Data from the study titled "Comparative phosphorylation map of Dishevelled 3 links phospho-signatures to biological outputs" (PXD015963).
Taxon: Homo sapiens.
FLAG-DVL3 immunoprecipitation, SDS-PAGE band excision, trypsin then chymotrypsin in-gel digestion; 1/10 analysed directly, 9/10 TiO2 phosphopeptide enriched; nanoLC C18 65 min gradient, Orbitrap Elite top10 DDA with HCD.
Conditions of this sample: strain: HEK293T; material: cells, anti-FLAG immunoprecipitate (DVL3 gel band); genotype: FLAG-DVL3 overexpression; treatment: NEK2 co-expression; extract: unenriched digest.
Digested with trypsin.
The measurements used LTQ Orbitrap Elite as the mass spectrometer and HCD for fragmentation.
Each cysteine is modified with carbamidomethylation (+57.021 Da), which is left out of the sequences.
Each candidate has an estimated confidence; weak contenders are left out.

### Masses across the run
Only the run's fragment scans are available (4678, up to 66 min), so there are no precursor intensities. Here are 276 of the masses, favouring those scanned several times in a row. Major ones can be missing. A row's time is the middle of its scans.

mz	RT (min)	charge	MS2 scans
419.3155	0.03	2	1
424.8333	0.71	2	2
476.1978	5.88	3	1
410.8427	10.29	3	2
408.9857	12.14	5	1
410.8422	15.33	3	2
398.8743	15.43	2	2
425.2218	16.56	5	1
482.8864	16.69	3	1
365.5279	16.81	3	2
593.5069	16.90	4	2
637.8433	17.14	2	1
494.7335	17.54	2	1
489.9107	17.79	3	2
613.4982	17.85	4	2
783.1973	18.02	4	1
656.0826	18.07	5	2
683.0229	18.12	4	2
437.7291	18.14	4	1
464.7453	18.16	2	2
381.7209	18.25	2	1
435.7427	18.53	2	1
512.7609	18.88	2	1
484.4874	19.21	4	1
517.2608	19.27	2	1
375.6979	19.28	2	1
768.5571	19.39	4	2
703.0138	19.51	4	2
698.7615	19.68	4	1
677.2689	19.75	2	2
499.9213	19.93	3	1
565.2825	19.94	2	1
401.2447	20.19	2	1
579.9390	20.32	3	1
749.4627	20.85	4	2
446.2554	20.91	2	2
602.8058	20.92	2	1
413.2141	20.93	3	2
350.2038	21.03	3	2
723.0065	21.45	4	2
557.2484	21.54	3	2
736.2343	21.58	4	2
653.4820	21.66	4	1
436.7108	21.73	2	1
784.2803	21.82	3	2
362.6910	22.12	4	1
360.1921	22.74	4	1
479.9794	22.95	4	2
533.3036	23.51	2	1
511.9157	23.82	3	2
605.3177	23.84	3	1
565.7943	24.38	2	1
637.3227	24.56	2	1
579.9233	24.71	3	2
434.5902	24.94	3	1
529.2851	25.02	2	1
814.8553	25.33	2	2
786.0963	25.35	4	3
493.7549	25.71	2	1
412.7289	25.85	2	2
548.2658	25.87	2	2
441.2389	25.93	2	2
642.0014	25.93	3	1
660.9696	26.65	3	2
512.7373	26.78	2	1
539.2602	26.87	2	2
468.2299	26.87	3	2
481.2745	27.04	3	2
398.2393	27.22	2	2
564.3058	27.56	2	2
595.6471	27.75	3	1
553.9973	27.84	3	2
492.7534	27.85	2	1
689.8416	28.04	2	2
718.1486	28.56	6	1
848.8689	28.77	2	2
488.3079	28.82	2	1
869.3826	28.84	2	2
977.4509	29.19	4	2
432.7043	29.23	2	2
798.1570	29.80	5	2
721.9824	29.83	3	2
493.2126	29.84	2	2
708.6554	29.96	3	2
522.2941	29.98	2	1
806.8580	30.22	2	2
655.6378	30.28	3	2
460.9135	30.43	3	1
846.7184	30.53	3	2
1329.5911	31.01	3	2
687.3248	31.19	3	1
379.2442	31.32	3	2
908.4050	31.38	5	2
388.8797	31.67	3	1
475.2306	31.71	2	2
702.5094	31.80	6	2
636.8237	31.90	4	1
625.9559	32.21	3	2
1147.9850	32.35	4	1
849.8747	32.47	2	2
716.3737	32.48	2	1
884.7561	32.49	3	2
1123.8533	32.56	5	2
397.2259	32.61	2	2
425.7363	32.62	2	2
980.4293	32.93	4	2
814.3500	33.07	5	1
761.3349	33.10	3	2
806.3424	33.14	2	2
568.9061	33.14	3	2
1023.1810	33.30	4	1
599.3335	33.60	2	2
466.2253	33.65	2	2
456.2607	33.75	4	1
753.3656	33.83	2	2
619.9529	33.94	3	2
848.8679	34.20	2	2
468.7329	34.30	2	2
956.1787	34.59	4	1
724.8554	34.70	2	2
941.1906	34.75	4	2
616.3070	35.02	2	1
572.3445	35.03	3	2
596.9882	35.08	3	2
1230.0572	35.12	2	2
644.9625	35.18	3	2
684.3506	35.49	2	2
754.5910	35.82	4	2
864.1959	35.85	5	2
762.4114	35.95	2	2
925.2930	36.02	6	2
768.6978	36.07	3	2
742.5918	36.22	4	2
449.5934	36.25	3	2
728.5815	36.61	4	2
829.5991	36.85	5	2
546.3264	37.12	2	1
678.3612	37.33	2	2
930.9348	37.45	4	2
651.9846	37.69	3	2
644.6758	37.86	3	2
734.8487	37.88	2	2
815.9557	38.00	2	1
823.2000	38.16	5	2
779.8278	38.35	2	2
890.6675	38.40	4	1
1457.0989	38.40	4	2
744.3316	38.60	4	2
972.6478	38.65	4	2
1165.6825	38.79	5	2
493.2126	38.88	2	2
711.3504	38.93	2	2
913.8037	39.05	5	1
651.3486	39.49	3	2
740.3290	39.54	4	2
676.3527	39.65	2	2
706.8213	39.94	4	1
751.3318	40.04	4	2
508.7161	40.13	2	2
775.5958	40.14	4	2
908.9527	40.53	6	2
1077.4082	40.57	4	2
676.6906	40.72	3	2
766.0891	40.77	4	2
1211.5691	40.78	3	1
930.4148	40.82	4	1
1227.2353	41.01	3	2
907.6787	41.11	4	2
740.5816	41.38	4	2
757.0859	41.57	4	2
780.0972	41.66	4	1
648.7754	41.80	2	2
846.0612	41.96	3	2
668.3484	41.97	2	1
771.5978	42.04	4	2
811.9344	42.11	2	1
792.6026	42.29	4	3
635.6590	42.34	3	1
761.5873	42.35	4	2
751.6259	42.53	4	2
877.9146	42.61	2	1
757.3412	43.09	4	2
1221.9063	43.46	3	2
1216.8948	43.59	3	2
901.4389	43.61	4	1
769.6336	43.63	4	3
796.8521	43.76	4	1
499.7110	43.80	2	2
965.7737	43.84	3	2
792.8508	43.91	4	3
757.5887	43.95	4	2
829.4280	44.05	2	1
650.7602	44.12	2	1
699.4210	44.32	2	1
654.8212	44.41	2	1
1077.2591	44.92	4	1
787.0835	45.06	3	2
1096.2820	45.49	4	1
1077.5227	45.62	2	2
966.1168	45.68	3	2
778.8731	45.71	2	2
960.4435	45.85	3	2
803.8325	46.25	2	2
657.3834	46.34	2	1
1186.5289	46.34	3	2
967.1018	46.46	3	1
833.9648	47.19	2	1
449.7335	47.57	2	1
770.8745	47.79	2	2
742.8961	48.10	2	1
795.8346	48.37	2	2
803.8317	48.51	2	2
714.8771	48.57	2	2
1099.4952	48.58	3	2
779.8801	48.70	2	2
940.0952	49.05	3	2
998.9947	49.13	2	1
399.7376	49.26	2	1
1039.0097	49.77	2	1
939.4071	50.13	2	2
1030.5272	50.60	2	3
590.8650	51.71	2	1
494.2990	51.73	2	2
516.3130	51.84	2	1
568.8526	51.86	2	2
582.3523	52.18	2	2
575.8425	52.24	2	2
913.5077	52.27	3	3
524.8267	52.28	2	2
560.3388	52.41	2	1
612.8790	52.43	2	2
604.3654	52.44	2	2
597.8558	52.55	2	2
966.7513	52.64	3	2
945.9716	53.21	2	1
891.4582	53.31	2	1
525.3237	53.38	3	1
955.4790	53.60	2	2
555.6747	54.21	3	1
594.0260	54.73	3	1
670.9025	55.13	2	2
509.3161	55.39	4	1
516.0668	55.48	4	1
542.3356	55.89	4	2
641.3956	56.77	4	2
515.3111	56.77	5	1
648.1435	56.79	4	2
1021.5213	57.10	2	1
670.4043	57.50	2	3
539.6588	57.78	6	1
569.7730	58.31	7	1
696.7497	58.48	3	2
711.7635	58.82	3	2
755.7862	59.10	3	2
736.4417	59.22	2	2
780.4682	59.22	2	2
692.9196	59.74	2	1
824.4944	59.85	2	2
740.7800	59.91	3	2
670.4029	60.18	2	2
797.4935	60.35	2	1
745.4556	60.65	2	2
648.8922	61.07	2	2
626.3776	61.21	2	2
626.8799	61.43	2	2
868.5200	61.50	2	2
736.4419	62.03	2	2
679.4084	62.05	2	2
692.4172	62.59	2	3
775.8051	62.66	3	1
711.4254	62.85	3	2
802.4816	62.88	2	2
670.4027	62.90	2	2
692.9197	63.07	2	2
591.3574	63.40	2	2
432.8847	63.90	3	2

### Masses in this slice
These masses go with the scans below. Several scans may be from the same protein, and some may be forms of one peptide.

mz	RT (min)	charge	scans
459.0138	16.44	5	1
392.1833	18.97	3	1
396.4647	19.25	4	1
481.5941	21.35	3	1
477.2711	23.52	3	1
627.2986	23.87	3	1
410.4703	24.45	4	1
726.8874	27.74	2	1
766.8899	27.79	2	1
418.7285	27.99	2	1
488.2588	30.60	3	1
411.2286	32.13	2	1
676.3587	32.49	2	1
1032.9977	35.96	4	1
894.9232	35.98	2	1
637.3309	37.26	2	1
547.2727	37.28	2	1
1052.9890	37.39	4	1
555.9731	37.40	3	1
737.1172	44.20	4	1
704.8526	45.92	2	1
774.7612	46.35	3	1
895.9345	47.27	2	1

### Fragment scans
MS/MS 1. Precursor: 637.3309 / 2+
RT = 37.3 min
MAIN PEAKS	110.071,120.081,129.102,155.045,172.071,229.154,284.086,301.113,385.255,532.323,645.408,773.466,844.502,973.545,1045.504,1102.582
Candidates, best first:
1) GNEEAQIFRPL, secure
Labelled peaks: 229.15 is y2+, 385.26 is y3+, 532.32 is y4+, 645.41 is y5+, 773.47 is y6+, 844.50 is y7+, 973.55 is y8+, 1102.58 is y9+, 172.07 is b2+, 301.11 is b3+, 1045.50 is b9+, 155.05 is b2-NH3+, 284.09 is b3-NH3+, 120.08 is imm. F

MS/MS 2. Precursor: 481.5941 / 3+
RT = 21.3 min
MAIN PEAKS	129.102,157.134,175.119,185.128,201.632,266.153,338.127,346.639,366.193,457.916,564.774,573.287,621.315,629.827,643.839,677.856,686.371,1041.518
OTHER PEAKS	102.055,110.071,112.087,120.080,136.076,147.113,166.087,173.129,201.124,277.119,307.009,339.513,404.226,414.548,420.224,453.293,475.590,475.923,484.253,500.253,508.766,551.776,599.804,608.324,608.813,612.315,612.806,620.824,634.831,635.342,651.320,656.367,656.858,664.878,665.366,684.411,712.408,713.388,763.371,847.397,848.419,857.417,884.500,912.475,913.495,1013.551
Candidates, best first:
1) ALLEREAEEARR, secure
Labelled peaks: 175.12 is y1+, 201.63 is y3++, 266.15 is y4++, 366.19 is y6++, 508.77 is y8++, 573.29 is y9++, 629.83 is y10++, 420.22 is y10+++, 686.37 is y11++, 457.92 is y11+++, 185.13 is b2+, 912.48 is b8+, 1041.52 is b9+, 634.83 is b11++, 500.25 is y8-NH3++, 564.77 is y9-NH3++, 620.82 is y10-H2O++, 621.32 is y10-NH3++, 677.86 is y11-NH3++, 157.13 is a2+, 475.59 is precursor-H2O+++, 475.92 is precursor-NH3+++, 102.06 is imm. E, 112.09 is imm. R-NH3

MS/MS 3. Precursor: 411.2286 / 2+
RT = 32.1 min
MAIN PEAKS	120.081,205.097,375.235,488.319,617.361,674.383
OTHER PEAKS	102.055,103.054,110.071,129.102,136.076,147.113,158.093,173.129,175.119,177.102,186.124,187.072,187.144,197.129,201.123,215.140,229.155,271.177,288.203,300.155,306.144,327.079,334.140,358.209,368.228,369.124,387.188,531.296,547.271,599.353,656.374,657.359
Candidates, best first:
1) FGEISLR, secure
Labelled peaks: 175.12 is y1+, 288.20 is y2+, 375.24 is y3+, 488.32 is y4+, 617.36 is y5+, 674.38 is y6+, 205.10 is b2+, 334.14 is b3+, 158.09 is y1-NH3+, 271.18 is y2-NH3+, 358.21 is y3-NH3+, 599.35 is y5-H2O+, 656.37 is y6-H2O+, 657.36 is y6-NH3+, 177.10 is a2+, 306.14 is a3+, 173.13 is IS-CO internal, 187.07 is GE internal, 201.12 is IS internal, 300.16 is GEI internal, 387.19 is GEIS internal, 102.06 is imm. E, 120.08 is imm. F

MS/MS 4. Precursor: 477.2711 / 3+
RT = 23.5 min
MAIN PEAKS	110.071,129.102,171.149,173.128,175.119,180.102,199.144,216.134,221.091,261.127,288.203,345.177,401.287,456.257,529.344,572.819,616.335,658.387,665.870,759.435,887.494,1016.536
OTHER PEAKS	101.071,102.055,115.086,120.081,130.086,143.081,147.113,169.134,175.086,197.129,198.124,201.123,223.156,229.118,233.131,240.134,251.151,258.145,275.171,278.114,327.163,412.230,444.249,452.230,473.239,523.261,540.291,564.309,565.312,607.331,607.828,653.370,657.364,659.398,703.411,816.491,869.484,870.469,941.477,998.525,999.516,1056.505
Candidates, best first:
1) VVSKEQTEQILR, secure
Labelled peaks: 175.12 is y1+, 288.20 is y2+, 401.29 is y3+, 529.34 is y4+, 658.39 is y5+, 759.44 is y6+, 887.49 is y7+, 444.25 is y7++, 1016.54 is y8+, 572.82 is y9++, 616.34 is y10++, 665.87 is y11++, 199.14 is b2+, 869.48 is y7-H2O+, 870.47 is y7-NH3+, 998.53 is y8-H2O+, 999.52 is y8-NH3+, 564.31 is y9-NH3++, 607.33 is y10-H2O++, 607.83 is y10-NH3++, 171.15 is a2+, 198.12 is SK-H2O internal, 216.13 is SK internal, 240.13 is KE-H2O internal, 258.15 is KE internal, 327.16 is SKE-H2O internal, 345.18 is SKE internal, 473.24 is SKEQ internal, 101.07 is imm. Q, 102.06 is imm. E

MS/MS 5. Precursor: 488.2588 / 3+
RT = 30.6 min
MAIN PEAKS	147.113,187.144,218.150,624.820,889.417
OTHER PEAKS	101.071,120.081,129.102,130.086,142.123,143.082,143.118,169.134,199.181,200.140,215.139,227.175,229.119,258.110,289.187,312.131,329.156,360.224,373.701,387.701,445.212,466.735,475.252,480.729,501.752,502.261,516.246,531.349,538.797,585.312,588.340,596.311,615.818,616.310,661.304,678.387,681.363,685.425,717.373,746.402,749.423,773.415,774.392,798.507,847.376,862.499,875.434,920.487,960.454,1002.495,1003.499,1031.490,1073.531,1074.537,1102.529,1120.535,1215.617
Candidates, best first:
1) TIGDRFGGALDAAAK, secure
Labelled peaks: 147.11 is y1+, 218.15 is y2+, 289.19 is y3+, 360.22 is y4+, 475.25 is y5+, 588.34 is y6+, 773.42 is y9+, 920.49 is y10+, 538.80 is y11++, 596.31 is y12++, 624.82 is y13++, 681.36 is y14++, 215.14 is b2+, 875.43 is b9+, 129.10 is y1-H2O+, 130.09 is y1-NH3+, 200.14 is y2-H2O+, 615.82 is y13-H2O++, 616.31 is y13-NH3++, 187.14 is a2+, 143.08 is AA internal, 229.12 is LD internal, 258.11 is DAA internal, 329.16 is GDR internal, 120.08 is imm. F

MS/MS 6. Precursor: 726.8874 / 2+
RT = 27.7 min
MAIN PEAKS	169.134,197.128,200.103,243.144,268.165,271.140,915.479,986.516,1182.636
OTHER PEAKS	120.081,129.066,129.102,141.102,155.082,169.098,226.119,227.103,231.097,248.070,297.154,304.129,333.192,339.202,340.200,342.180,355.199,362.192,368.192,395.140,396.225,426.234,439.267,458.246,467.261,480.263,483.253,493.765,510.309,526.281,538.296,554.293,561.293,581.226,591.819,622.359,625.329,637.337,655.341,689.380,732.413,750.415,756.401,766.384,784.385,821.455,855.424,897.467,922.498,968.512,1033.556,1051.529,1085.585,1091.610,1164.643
Candidates, best first:
1) AGAAPVAPEKQATEL, secure
Labelled peaks: 362.19 is y3+, 561.29 is y5+, 689.38 is y6+, 915.48 is y8+, 458.25 is y8++, 986.52 is y9+, 493.77 is y9++, 1085.59 is y10+, 1182.64 is y11+, 591.82 is y11++, 129.07 is b2+, 200.10 is b3+, 271.14 is b4+, 368.19 is b5+, 467.26 is b6+, 538.30 is b7+, 897.47 is y8-H2O+, 968.51 is y9-H2O+, 243.14 is a4+, 340.20 is a5+, 439.27 is a6+, 141.10 is AP-CO internal, 169.10 is AP internal, 169.13 is PV-CO internal, 197.13 is PV internal, 227.10 is PE internal, 231.10 is TE internal, 268.17 is APV internal, 297.15 is GAAP internal, 339.20 is AAPV internal, 355.20 is PEK internal, 426.23 is APEK internal, 483.25 is PEKQ internal, 554.29 is PEKQA internal, 622.36 is PVAPEK internal, 655.34 is PEKQAT internal

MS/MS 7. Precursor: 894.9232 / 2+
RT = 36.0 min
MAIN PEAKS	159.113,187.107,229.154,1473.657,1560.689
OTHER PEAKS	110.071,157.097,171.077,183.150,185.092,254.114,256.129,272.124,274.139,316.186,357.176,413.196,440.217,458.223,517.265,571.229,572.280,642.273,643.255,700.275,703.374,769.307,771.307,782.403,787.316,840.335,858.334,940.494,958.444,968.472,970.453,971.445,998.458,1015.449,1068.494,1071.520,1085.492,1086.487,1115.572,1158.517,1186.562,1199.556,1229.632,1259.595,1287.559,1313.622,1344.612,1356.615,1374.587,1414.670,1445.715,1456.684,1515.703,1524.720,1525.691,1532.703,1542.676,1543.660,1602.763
Candidates, best first:
1) SVSTTNIAGHFNDESPL, secure
Labelled peaks: 229.15 is y2+, 316.19 is y3+, 1015.45 is y9+, 1086.49 is y10+, 1199.56 is y11+, 1313.62 is y12+, 1414.67 is y13+, 1515.70 is y14+, 1602.76 is y15+, 187.11 is b2+, 274.14 is b3+, 703.37 is b7+, 968.47 is b10+, 1344.61 is b13+, 1473.66 is b14+, 1560.69 is b15+, 256.13 is b3-H2O+, 357.18 is b4-H2O+, 458.22 is b5-H2O+, 1542.68 is b15-H2O+, 1543.66 is b15-NH3+, 159.11 is a2+, 1532.70 is a15+, 157.10 is SP-CO internal, 185.09 is SP internal, 110.07 is imm. H

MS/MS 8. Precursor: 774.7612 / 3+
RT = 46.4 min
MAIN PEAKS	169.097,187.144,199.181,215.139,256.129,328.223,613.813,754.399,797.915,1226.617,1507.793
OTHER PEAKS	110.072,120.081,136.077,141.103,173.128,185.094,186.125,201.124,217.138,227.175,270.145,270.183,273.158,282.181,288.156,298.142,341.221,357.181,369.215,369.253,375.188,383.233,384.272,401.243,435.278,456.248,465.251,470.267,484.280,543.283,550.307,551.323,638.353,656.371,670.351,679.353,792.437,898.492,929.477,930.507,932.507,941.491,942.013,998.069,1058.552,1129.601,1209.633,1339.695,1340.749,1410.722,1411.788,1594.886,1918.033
Candidates, best first:
1) TLLISSLSPALPAEHLEDRLF, secure
Labelled peaks: 435.28 is y3+, 550.31 is y4+, 679.35 is y5+, 792.44 is y6+, 929.48 is y7+, 465.25 is y7++, 1226.62 is y10+, 613.81 is y10++, 1339.70 is y11+, 670.35 is y11++, 1410.72 is y12+, 1507.79 is y13+, 754.40 is y13++, 797.92 is y14++, 941.49 is y17++, 215.14 is b2+, 328.22 is b3+, 456.25 is y7-H2O++, 187.14 is a2+, 141.10 is PA-CO internal, 169.10 is PA internal, 173.13 is IS-CO internal, 185.09 is SP internal, 199.18 is LL-CO internal, 201.12 is IS internal, 227.18 is LL internal, 256.13 is SPA internal, 270.15 is ISS-H2O internal, 282.18 is PAL internal, 288.16 is ISS internal, 298.14 is PAE internal, 369.22 is LSPA internal, 375.19 is SSLS internal, 401.24 is LISS internal, 110.07 is imm. H, 120.08 is imm. F

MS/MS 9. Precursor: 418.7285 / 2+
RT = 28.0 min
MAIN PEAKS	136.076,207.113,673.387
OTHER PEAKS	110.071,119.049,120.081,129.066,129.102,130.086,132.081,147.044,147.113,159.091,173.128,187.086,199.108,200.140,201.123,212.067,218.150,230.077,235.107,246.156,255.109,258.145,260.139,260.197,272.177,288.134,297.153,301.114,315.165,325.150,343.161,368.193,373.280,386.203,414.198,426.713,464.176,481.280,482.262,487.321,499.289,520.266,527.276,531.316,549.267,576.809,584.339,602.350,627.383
Candidates, best first:
1) YADNILK, secure
Labelled peaks: 147.11 is y1+, 260.20 is y2+, 373.28 is y3+, 487.32 is y4+, 602.35 is y5+, 673.39 is y6+, 235.11 is b2+, 464.18 is b4+, 129.10 is y1-H2O+, 130.09 is y1-NH3+, 584.34 is y5-H2O+, 207.11 is a2+, 230.08 is DN internal, 301.11 is ADN internal, 343.16 is DNI internal, 414.20 is ADNI internal, 136.08 is imm. Y

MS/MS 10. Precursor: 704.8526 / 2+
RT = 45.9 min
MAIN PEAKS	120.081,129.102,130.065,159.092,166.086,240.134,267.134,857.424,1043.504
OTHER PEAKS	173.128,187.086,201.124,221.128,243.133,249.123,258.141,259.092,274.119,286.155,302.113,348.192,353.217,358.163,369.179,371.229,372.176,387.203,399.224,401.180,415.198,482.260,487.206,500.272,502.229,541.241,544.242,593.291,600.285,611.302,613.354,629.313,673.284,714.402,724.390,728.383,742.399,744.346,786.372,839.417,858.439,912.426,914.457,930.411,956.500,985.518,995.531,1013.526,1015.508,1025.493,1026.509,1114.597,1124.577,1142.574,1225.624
Candidates, best first:
1) EKLEEIDWVTF, secure
Labelled peaks: 166.09 is y1+, 267.13 is y2+, 371.23 is b3+, 500.27 is b4+, 629.31 is b5+, 742.40 is b6+, 857.42 is b7+, 1043.50 is b8+, 1142.57 is b9+, 249.12 is y2-H2O+, 348.19 is y3-H2O+, 240.13 is b2-H2O+, 353.22 is b3-H2O+, 482.26 is b4-H2O+, 611.30 is b5-H2O+, 724.39 is b6-H2O+, 839.42 is b7-H2O+, 1025.49 is b8-H2O+, 714.40 is a6+, 1015.51 is a8+, 173.13 is VT-CO internal, 201.12 is VT internal, 243.13 is LE internal, 259.09 is EE internal, 274.12 is DW-CO internal, 286.16 is WV internal, 302.11 is DW internal, 358.16 is EID internal, 372.18 is LEE internal, 387.20 is WVT internal, 401.18 is DWV internal, 415.20 is IDW internal, 487.21 is EEID internal, 502.23 is DWVT internal, 544.24 is EIDW internal, 120.08 is imm. F, 159.09 is imm. W

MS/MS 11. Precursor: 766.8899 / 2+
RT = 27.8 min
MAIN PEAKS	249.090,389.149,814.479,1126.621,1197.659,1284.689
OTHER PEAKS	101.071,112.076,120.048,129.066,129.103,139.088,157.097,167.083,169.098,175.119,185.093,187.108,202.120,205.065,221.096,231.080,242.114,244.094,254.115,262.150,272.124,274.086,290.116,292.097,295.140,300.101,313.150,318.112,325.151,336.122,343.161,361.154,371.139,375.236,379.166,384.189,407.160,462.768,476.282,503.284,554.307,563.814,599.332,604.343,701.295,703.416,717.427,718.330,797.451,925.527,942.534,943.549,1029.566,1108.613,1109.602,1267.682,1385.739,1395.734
Candidates, best first:
1) M[Oxidation]TSAPSQPLQTISR, secure
Labelled peaks: 175.12 is y1+, 262.15 is y2+, 375.24 is y3+, 476.28 is y4+, 604.34 is y5+, 717.43 is y6+, 814.48 is y7+, 942.53 is y8+, 1029.57 is y9+, 1126.62 is y10+, 563.81 is y10++, 1197.66 is y11+, 599.33 is y11++, 1284.69 is y12+, 1385.74 is y13+, 249.09 is b2+, 336.12 is b3+, 407.16 is b4+, 797.45 is y7-NH3+, 462.77 is y8-H2O++, 1108.61 is y10-H2O+, 1109.60 is y10-NH3+, 185.09 is b2-CH4SO+, 231.08 is b2-H2O+, 272.12 is b3-CH4SO+, 318.11 is b3-H2O+, 343.16 is b4-CH4SO+, 389.15 is b4-H2O+, 701.30 is b7-H2O+, 120.05 is a1+, 221.10 is a2+, 379.17 is a4+, 169.10 is AP internal, 295.14 is PSQ-H2O internal, 313.15 is PSQ internal, 384.19 is APSQ internal, 101.07 is imm. Q

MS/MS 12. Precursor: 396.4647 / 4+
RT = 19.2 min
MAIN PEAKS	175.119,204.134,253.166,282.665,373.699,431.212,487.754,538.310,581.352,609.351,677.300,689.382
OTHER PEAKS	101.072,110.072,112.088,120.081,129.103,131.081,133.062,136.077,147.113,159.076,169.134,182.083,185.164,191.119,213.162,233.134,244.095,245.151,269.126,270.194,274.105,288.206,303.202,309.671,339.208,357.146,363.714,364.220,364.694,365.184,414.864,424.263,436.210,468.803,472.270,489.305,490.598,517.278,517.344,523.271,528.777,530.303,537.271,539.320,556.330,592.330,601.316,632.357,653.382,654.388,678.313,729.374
Candidates, best first:
1) IRPGNALDQESARR, secure
Labelled peaks: 175.12 is y1+, 245.15 is y4++, 309.67 is y5++, 373.70 is y6++, 431.21 is y7++, 487.75 is y8++, 523.27 is y9++, 490.60 is y13+++, 270.19 is b2+, 424.26 is b4+, 538.31 is b5+, 609.35 is b6+, 472.27 is y4-NH3+, 601.32 is y5-NH3+, 729.37 is y6-NH3+, 364.69 is y6-H2O++, 365.18 is y6-NH3++, 253.17 is b2-NH3+, 592.33 is b6-NH3+, 581.35 is a6+, 131.08 is SA-CO internal, 159.08 is SA internal, 244.10 is DQ internal, 269.13 is PGN internal, 101.07 is imm. Q, 112.09 is imm. R-NH3

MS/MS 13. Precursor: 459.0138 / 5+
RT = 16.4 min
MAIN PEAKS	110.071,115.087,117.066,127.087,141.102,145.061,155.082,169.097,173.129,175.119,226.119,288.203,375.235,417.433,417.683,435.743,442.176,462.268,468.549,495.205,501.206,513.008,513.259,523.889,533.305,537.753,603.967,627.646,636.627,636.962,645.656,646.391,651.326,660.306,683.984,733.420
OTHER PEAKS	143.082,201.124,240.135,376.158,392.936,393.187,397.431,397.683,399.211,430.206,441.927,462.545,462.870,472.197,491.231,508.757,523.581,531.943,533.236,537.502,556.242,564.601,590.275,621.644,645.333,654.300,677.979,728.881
Candidates, best first:
1) SGPAASEHS[Phospho]HRSHHSLASSLR, uncertain
2) SGPAASEHSHRS[Phospho]HHSLASSLR, outside chance
3) SGPAAS[Phospho]EHSHRSHHSLASSLR, outside chance
These differ only in where the modification sits.
Labelled peaks (best match): 175.12 is y1+, 288.20 is y2+, 375.24 is y3+, 462.27 is y4+, 533.31 is y5+, 646.39 is y6+, 733.42 is y7+, 435.74 is y8++, 564.60 is y14+++, 636.63 is y16+++, 660.31 is y17+++, 683.98 is y18+++, 430.21 is y19^5, 145.06 is b2+, 728.88 is y13-H3PO4++, 117.07 is a2+, 115.09 is AA-CO internal, 127.09 is GP-CO internal, 141.10 is PA-CO internal, 143.08 is AA internal, 155.08 is GP internal, 169.10 is PA internal, 173.13 is SL-CO internal, 201.12 is SL internal, 226.12 is GPA internal, 240.14 is PAA internal, 110.07 is imm. H, 636.96 is y16+++ iso1

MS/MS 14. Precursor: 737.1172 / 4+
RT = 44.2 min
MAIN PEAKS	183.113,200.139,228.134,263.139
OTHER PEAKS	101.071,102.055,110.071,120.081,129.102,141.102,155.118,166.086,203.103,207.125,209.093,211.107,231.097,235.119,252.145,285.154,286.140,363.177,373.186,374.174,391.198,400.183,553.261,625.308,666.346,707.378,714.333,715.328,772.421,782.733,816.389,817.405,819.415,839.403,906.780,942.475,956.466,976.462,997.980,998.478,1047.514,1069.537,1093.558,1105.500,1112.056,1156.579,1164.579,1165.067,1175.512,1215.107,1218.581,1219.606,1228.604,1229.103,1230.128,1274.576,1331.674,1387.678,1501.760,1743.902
Candidates, best first:
1) NLGDVGEKETETEVLLLEHDVPHQPF, secure
Labelled peaks: 166.09 is y1+, 263.14 is y2+, 391.20 is y3+, 625.31 is y5+, 839.40 is y7+, 976.46 is y8+, 1105.50 is y9+, 553.26 is y9++, 1218.58 is y10+, 1331.67 is y11+, 666.35 is y11++, 772.42 is y13++, 906.78 is y24+++, 228.13 is b2+, 285.15 is b3+, 400.18 is b4+, 373.19 is y3-H2O+, 374.17 is y3-NH3+, 1215.11 is y21-H2O++, 211.11 is b2-NH3+, 200.14 is a2+, 203.10 is ET-CO internal, 207.13 is PH-CO internal, 231.10 is ET internal, 235.12 is PH internal, 286.14 is LGD internal, 363.18 is PHQ internal, 101.07 is imm. Q, 102.06 is imm. E, 110.07 is imm. H, 120.08 is imm. F

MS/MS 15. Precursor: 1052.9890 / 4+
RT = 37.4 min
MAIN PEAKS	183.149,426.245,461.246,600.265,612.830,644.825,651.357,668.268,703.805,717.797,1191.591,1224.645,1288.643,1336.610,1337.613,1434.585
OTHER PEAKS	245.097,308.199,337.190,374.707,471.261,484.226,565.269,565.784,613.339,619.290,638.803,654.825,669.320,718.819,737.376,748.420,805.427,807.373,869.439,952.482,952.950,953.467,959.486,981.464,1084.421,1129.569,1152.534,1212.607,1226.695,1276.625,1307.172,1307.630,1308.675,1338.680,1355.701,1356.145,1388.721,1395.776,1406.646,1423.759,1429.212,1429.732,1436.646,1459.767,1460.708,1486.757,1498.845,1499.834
Candidates, best first:
1) SHHTHPSY[Phospho]GPPGVPPLY[Phospho]GPPMLMMPPPPAAMGPPGAPPGR via the M+1 peak, uncertain
Labelled peaks: 426.25 is y4+, 651.36 is y7+, 748.42 is y8+, 374.71 is y8++, 805.43 is y9+, 600.27 is b5+, 1084.42 is b9+, 668.27 is b12++, 1434.59 is b13+, 717.80 is b13++, 308.20 is PPL internal

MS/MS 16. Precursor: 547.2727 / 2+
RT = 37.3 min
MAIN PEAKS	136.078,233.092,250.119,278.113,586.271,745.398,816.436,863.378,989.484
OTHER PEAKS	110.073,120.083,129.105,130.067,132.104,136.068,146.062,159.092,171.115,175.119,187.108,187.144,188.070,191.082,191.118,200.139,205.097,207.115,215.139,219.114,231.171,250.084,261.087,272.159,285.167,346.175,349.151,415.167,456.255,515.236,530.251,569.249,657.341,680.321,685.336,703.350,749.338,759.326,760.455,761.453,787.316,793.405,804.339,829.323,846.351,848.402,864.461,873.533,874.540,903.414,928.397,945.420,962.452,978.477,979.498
Candidates, best first:
1) NYAGRWDVL, probable
Labelled peaks: 132.10 is y1+, 231.17 is y2+, 745.40 is y6+, 816.44 is y7+, 979.50 is y8+, 278.11 is b2+, 349.15 is b3+, 863.38 is b7+, 962.45 is b8+, 261.09 is b2-NH3+, 846.35 is b7-NH3+, 945.42 is b8-NH3+, 250.12 is a2+, 285.17 is AGR internal, 515.24 is GRWD internal, 136.08 is imm. Y, 159.09 is imm. W

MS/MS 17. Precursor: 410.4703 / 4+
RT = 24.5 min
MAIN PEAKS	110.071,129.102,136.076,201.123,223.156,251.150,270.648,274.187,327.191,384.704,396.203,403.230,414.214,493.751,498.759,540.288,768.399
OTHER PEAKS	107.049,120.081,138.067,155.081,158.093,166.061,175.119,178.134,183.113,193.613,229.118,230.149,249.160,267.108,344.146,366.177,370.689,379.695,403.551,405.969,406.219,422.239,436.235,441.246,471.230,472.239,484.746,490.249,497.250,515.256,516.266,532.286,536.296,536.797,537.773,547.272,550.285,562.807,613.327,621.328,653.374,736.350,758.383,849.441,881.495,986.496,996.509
Candidates, best first:
1) HLYTKDIDIHEVR, secure
Labelled peaks: 175.12 is y1+, 274.19 is y2+, 403.23 is y3+, 540.29 is y4+, 270.65 is y4++, 653.37 is y5+, 327.19 is y5++, 768.40 is y6+, 384.70 is y6++, 441.25 is y7++, 996.51 is y8+, 498.76 is y8++, 562.81 is y9++, 613.33 is y10++, 251.15 is b2+, 414.21 is b3+, 515.26 is b4+, 758.38 is b6+, 379.70 is b6++, 436.24 is b7++, 986.50 is b8+, 493.75 is b8++, 158.09 is y1-NH3+, 490.25 is y8-NH3++, 396.20 is b3-H2O+, 497.25 is b4-H2O+, 370.69 is b6-H2O++, 484.75 is b8-H2O++, 223.16 is a2+, 405.97 is precursor-H2O++++, 201.12 is DI-CO internal, 229.12 is DI internal, 230.15 is TK internal, 267.11 is HE internal, 344.15 is DID internal, 366.18 is DIH internal, 472.24 is KDID internal, 110.07 is imm. H, 136.08 is imm. Y, 406.22 is precursor-H2O++++ iso1

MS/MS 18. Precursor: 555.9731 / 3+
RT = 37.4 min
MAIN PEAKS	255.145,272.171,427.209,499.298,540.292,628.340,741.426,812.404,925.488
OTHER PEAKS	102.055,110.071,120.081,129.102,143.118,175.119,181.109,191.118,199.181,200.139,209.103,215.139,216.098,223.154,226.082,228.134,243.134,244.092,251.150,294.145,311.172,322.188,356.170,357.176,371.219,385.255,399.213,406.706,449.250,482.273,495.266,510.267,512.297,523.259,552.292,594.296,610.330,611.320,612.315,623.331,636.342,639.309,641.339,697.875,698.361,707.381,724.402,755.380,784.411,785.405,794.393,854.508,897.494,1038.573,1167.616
Candidates, best first:
1) AFAHITGGGLLENIPR, secure
Labelled peaks: 175.12 is y1+, 272.17 is y2+, 385.26 is y3+, 499.30 is y4+, 628.34 is y5+, 741.43 is y6+, 371.22 is y6++, 854.51 is y7+, 724.40 is y14++, 427.21 is b4+, 540.29 is b5+, 641.34 is b6+, 698.36 is b7+, 755.38 is b8+, 812.40 is b9+, 406.71 is b9++, 925.49 is b10+, 1038.57 is b11+, 1167.62 is b12+, 697.88 is b14++, 255.15 is y2-NH3+, 482.27 is y4-NH3+, 610.33 is y5-H2O+, 623.33 is b6-H2O+, 794.39 is b9-H2O+, 191.12 is a2+, 399.21 is a4+, 512.30 is a5+, 784.41 is a9+, 897.49 is a10+, 181.11 is AH-CO internal, 200.14 is NI-CO internal, 209.10 is AH internal, 215.14 is IT internal, 216.10 is TGG internal, 223.15 is HI-CO internal, 226.08 is EN-H2O internal, 228.13 is NI internal, 243.13 is LE internal, 244.09 is EN internal, 251.15 is HI internal, 322.19 is AHI internal, 356.17 is FAH internal, 357.18 is LEN internal, 102.06 is imm. E, 110.07 is imm. H, 120.08 is imm. F

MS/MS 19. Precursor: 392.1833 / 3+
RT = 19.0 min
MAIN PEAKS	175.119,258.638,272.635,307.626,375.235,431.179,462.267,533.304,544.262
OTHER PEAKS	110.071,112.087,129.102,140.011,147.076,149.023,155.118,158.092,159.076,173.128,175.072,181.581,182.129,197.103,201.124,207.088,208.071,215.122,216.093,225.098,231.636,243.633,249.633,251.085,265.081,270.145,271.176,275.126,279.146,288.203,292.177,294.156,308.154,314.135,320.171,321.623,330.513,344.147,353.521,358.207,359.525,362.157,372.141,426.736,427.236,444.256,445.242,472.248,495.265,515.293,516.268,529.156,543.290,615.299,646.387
Candidates, best first:
1) SHHS[Phospho]LASSLR, secure
Labelled peaks: 175.12 is y1+, 288.20 is y2+, 375.24 is y3+, 462.27 is y4+, 231.64 is y4++, 533.30 is y5+, 646.39 is y6+, 225.10 is b2+, 362.16 is b3+, 181.58 is b3++, 529.16 is b4+, 265.08 is b4++, 321.62 is b5++, 158.09 is y1-NH3+, 271.18 is y2-NH3+, 358.21 is y3-NH3+, 444.26 is y4-H2O+, 445.24 is y4-NH3+, 515.29 is y5-H2O+, 426.74 is y8-H3PO4++, 495.27 is y9-H3PO4++, 207.09 is b2-H2O+, 344.15 is b3-H2O+, 431.18 is b4-H3PO4+, 216.09 is b4-H3PO4++, 272.64 is b5-H3PO4++, 615.30 is b6-H3PO4+, 308.15 is b6-H3PO4++, 197.10 is a2+, 359.53 is precursor-H3PO4+++, 147.08 is SS-CO internal, 159.08 is AS internal, 173.13 is SL-CO internal, 175.07 is SS internal, 201.12 is SL internal, 275.13 is HH internal, 110.07 is imm. H, 112.09 is imm. R-NH3

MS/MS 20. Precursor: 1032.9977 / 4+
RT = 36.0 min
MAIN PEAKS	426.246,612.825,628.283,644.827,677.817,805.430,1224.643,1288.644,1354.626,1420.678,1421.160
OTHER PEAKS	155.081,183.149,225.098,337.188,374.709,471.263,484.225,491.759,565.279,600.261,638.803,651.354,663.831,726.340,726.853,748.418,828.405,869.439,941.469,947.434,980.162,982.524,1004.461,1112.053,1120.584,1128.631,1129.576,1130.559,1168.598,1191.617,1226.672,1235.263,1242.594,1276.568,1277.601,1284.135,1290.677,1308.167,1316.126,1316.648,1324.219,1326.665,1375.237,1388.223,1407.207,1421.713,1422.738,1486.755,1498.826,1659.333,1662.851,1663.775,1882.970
Candidates, best first:
1) SHHTHPSYGPPGVPPLY[Phospho]GPPMLMMPPPPAAMGPPGAPPGR via the M+1 peak, uncertain
Labelled peaks: 426.25 is y4+, 651.35 is y7+, 374.71 is y8++, 805.43 is y9+, 225.10 is b2+, 600.26 is b5+, 628.28 is b12++, 1354.63 is b13+, 677.82 is b13++, 726.34 is b14++, 337.19 is PPAA internal, 565.28 is PPPAAM internal

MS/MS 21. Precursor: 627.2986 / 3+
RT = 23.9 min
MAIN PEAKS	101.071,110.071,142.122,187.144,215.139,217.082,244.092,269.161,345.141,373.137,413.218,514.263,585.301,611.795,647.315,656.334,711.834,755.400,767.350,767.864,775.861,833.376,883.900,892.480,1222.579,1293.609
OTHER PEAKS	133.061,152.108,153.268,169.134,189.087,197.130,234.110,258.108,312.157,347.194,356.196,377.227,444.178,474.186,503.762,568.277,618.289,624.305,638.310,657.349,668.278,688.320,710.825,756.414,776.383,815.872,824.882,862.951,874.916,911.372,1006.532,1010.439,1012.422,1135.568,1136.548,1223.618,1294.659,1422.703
Candidates, best first:
1) ITDQEASENHVAATGSHL, secure
Labelled peaks: 269.16 is y2+, 356.20 is y3+, 413.22 is y4+, 514.26 is y5+, 585.30 is y6+, 656.33 is y7+, 755.40 is y8+, 892.48 is y9+, 503.76 is y10++, 1135.57 is y11+, 568.28 is y11++, 1222.58 is y12+, 611.80 is y12++, 1293.61 is y13+, 647.32 is y13++, 711.83 is y14++, 775.86 is y15++, 833.38 is y16++, 883.90 is y17++, 215.14 is b2+, 638.31 is y13-H2O++, 767.35 is y15-NH3++, 197.13 is b2-H2O+, 312.16 is b3-H2O+, 187.14 is a2+, 189.09 is TD-CO internal, 217.08 is TD internal, 244.09 is DQ internal, 258.11 is QE internal, 345.14 is TDQ internal, 373.14 is DQE internal, 474.19 is TDQE internal, 101.07 is imm. Q, 110.07 is imm. H

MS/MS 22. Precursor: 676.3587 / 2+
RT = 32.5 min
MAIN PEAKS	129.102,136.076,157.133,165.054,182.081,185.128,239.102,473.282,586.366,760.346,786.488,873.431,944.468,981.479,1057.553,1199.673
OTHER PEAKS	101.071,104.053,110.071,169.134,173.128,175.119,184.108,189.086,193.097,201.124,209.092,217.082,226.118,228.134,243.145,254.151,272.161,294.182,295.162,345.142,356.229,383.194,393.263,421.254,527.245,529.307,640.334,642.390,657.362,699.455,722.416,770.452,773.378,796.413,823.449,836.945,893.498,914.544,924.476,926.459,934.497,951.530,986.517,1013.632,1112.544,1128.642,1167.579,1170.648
Candidates, best first:
1) AISEQTGKELLY, secure
Labelled peaks: 182.08 is y1+, 295.16 is y2+, 722.42 is y6+, 823.45 is y7+, 951.53 is y8+, 1167.58 is y10+, 185.13 is b2+, 272.16 is b3+, 944.47 is b9+, 1057.55 is b10+, 1170.65 is b11+, 934.50 is y8-NH3+, 254.15 is b3-H2O+, 383.19 is b4-H2O+, 926.46 is b9-H2O+, 157.13 is a2+, 173.13 is IS-CO internal, 189.09 is SE-CO internal, 201.12 is IS internal, 217.08 is SE internal, 345.14 is SEQ internal, 101.07 is imm. Q, 136.08 is imm. Y

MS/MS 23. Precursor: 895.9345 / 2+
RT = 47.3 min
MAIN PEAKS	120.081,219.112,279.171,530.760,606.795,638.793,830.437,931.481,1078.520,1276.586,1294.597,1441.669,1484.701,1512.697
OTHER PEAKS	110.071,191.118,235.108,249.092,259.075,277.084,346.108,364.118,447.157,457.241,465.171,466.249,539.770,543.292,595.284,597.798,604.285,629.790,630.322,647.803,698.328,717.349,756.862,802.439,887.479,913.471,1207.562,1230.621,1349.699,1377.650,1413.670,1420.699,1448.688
Candidates, best first:
1) DRLSASSLTM[Oxidation]ESFAFL, secure
Labelled peaks: 279.17 is y2+, 543.29 is b5+, 630.32 is b6+, 717.35 is b7+, 830.44 is b8+, 931.48 is b9+, 466.25 is b9++, 1078.52 is b10+, 539.77 is b10++, 1207.56 is b11+, 604.29 is b11++, 1294.60 is b12+, 647.80 is b12++, 1441.67 is b13+, 1512.70 is b14+, 756.86 is b14++, 913.47 is b9-H2O+, 457.24 is b9-H2O++, 530.76 is b10-H2O++, 595.28 is b11-H2O++, 1276.59 is b12-H2O+, 638.79 is b12-H2O++, 802.44 is a8+, 1413.67 is a13+, 1484.70 is a14+, 191.12 is FA-CO internal, 219.11 is FA internal, 235.11 is SF internal, 249.09 is TM[Oxidation] internal, 259.08 is M[Oxidation]E-H2O internal, 277.08 is M[Oxidation]E internal, 346.11 is M[Oxidation]ES-H2O internal, 364.12 is M[Oxidation]ES internal, 120.08 is imm. F

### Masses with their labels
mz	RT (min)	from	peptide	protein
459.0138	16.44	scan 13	SGPAASEHS[Phospho]HRSHHSLASSLR (site uncertain)	DVL3
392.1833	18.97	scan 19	SHHS[Phospho]LASSLR	DVL3
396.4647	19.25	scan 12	IRPGNALDQESARR	DIS3
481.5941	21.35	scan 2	ALLEREAEEARR	ARHGEF2
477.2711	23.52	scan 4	VVSKEQTEQILR	GART
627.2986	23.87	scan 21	ITDQEASENHVAATGSHL	POP1
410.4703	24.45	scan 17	HLYTKDIDIHEVR	HNRNPU
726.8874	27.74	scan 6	AGAAPVAPEKQATEL	ARHGEF2
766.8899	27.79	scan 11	M[Oxidation]TSAPSQPLQTISR	MCM10
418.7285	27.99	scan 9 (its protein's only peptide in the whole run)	YADNILK	SLC35A3 (or a close relative) (rests on one peptide)
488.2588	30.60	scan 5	TIGDRFGGALDAAAK	ACLY
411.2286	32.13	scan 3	FGEISLR	RBM15B
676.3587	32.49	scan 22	AISEQTGKELLY	ACLY
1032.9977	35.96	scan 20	SHHTHPSYGPPGVPPLY[Phospho]GPPMLMMPPPPAAMGPPGAPPGR via the M+1 peak (uncertain)	DVL3, if the peptide is right
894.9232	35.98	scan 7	SVSTTNIAGHFNDESPL	ARHGEF2
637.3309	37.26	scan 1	GNEEAQIFRPL	EFTUD2
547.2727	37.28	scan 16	NYAGRWDVL	HNRNPUL1
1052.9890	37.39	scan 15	SHHTHPSY[Phospho]GPPGVPPLY[Phospho]GPPMLMMPPPPAAMGPPGAPPGR via the M+1 peak (uncertain)	DVL3, if the peptide is right
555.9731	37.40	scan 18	AFAHITGGGLLENIPR	GART
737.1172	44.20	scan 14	NLGDVGEKETETEVLLLEHDVPHQPF	DIS3
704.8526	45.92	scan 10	EKLEEIDWVTF	MCM10
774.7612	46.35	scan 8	TLLISSLSPALPAEHLEDRLF	RBM15B
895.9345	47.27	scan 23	DRLSASSLTM[Oxidation]ESFAFL	HNRNPU

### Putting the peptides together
- Scans 2, 6 and 7: 3 peptides of Rho guanine nucleotide exchange factor 2 (ARHGEF2, Q92974). These scans cover residues 149-165, 790-804 and 847-858 of its 986 residues.
- Scans 3 and 8: 2 peptides of Putative RNA-binding protein 15B (RBM15B, Q8NDT2). These scans cover residues 140-160 and 166-172 of its 890 residues.
- Scans 4 and 18: 2 peptides of Trifunctional purine biosynthetic protein adenosine-3 (GART, P22102). These scans cover residues 677-692 and 740-751 of its 1010 residues.
- Scans 5 and 22: 2 peptides of ATP-citrate synthase (ACLY, P53396). These scans cover residues 5-16 and 930-944 of its 1101 residues.
- Scans 10 and 11: 2 peptides of Protein MCM10 homolog (MCM10, Q7L590). These scans cover residues 207-220 and 287-297 of its 875 residues.
- Scans 12 and 14: 2 peptides of Exosome complex exonuclease RRP44 (DIS3, Q9Y2L1). These scans cover residues 419-444 and 513-526 of its 958 residues.
- Scans 13 and 19: 2 peptides of Segment polarity protein dishevelled homolog DVL-3 (DVL3, Q92997). These scans cover residues 625-645 of its 716 residues. Scans 15 and 20 may belong here too.
- Scans 17 and 23: 2 peptides of Heterogeneous nuclear ribonucleoprotein U (HNRNPU, Q00839). These scans cover residues 304-319 and 348-360 of its 825 residues.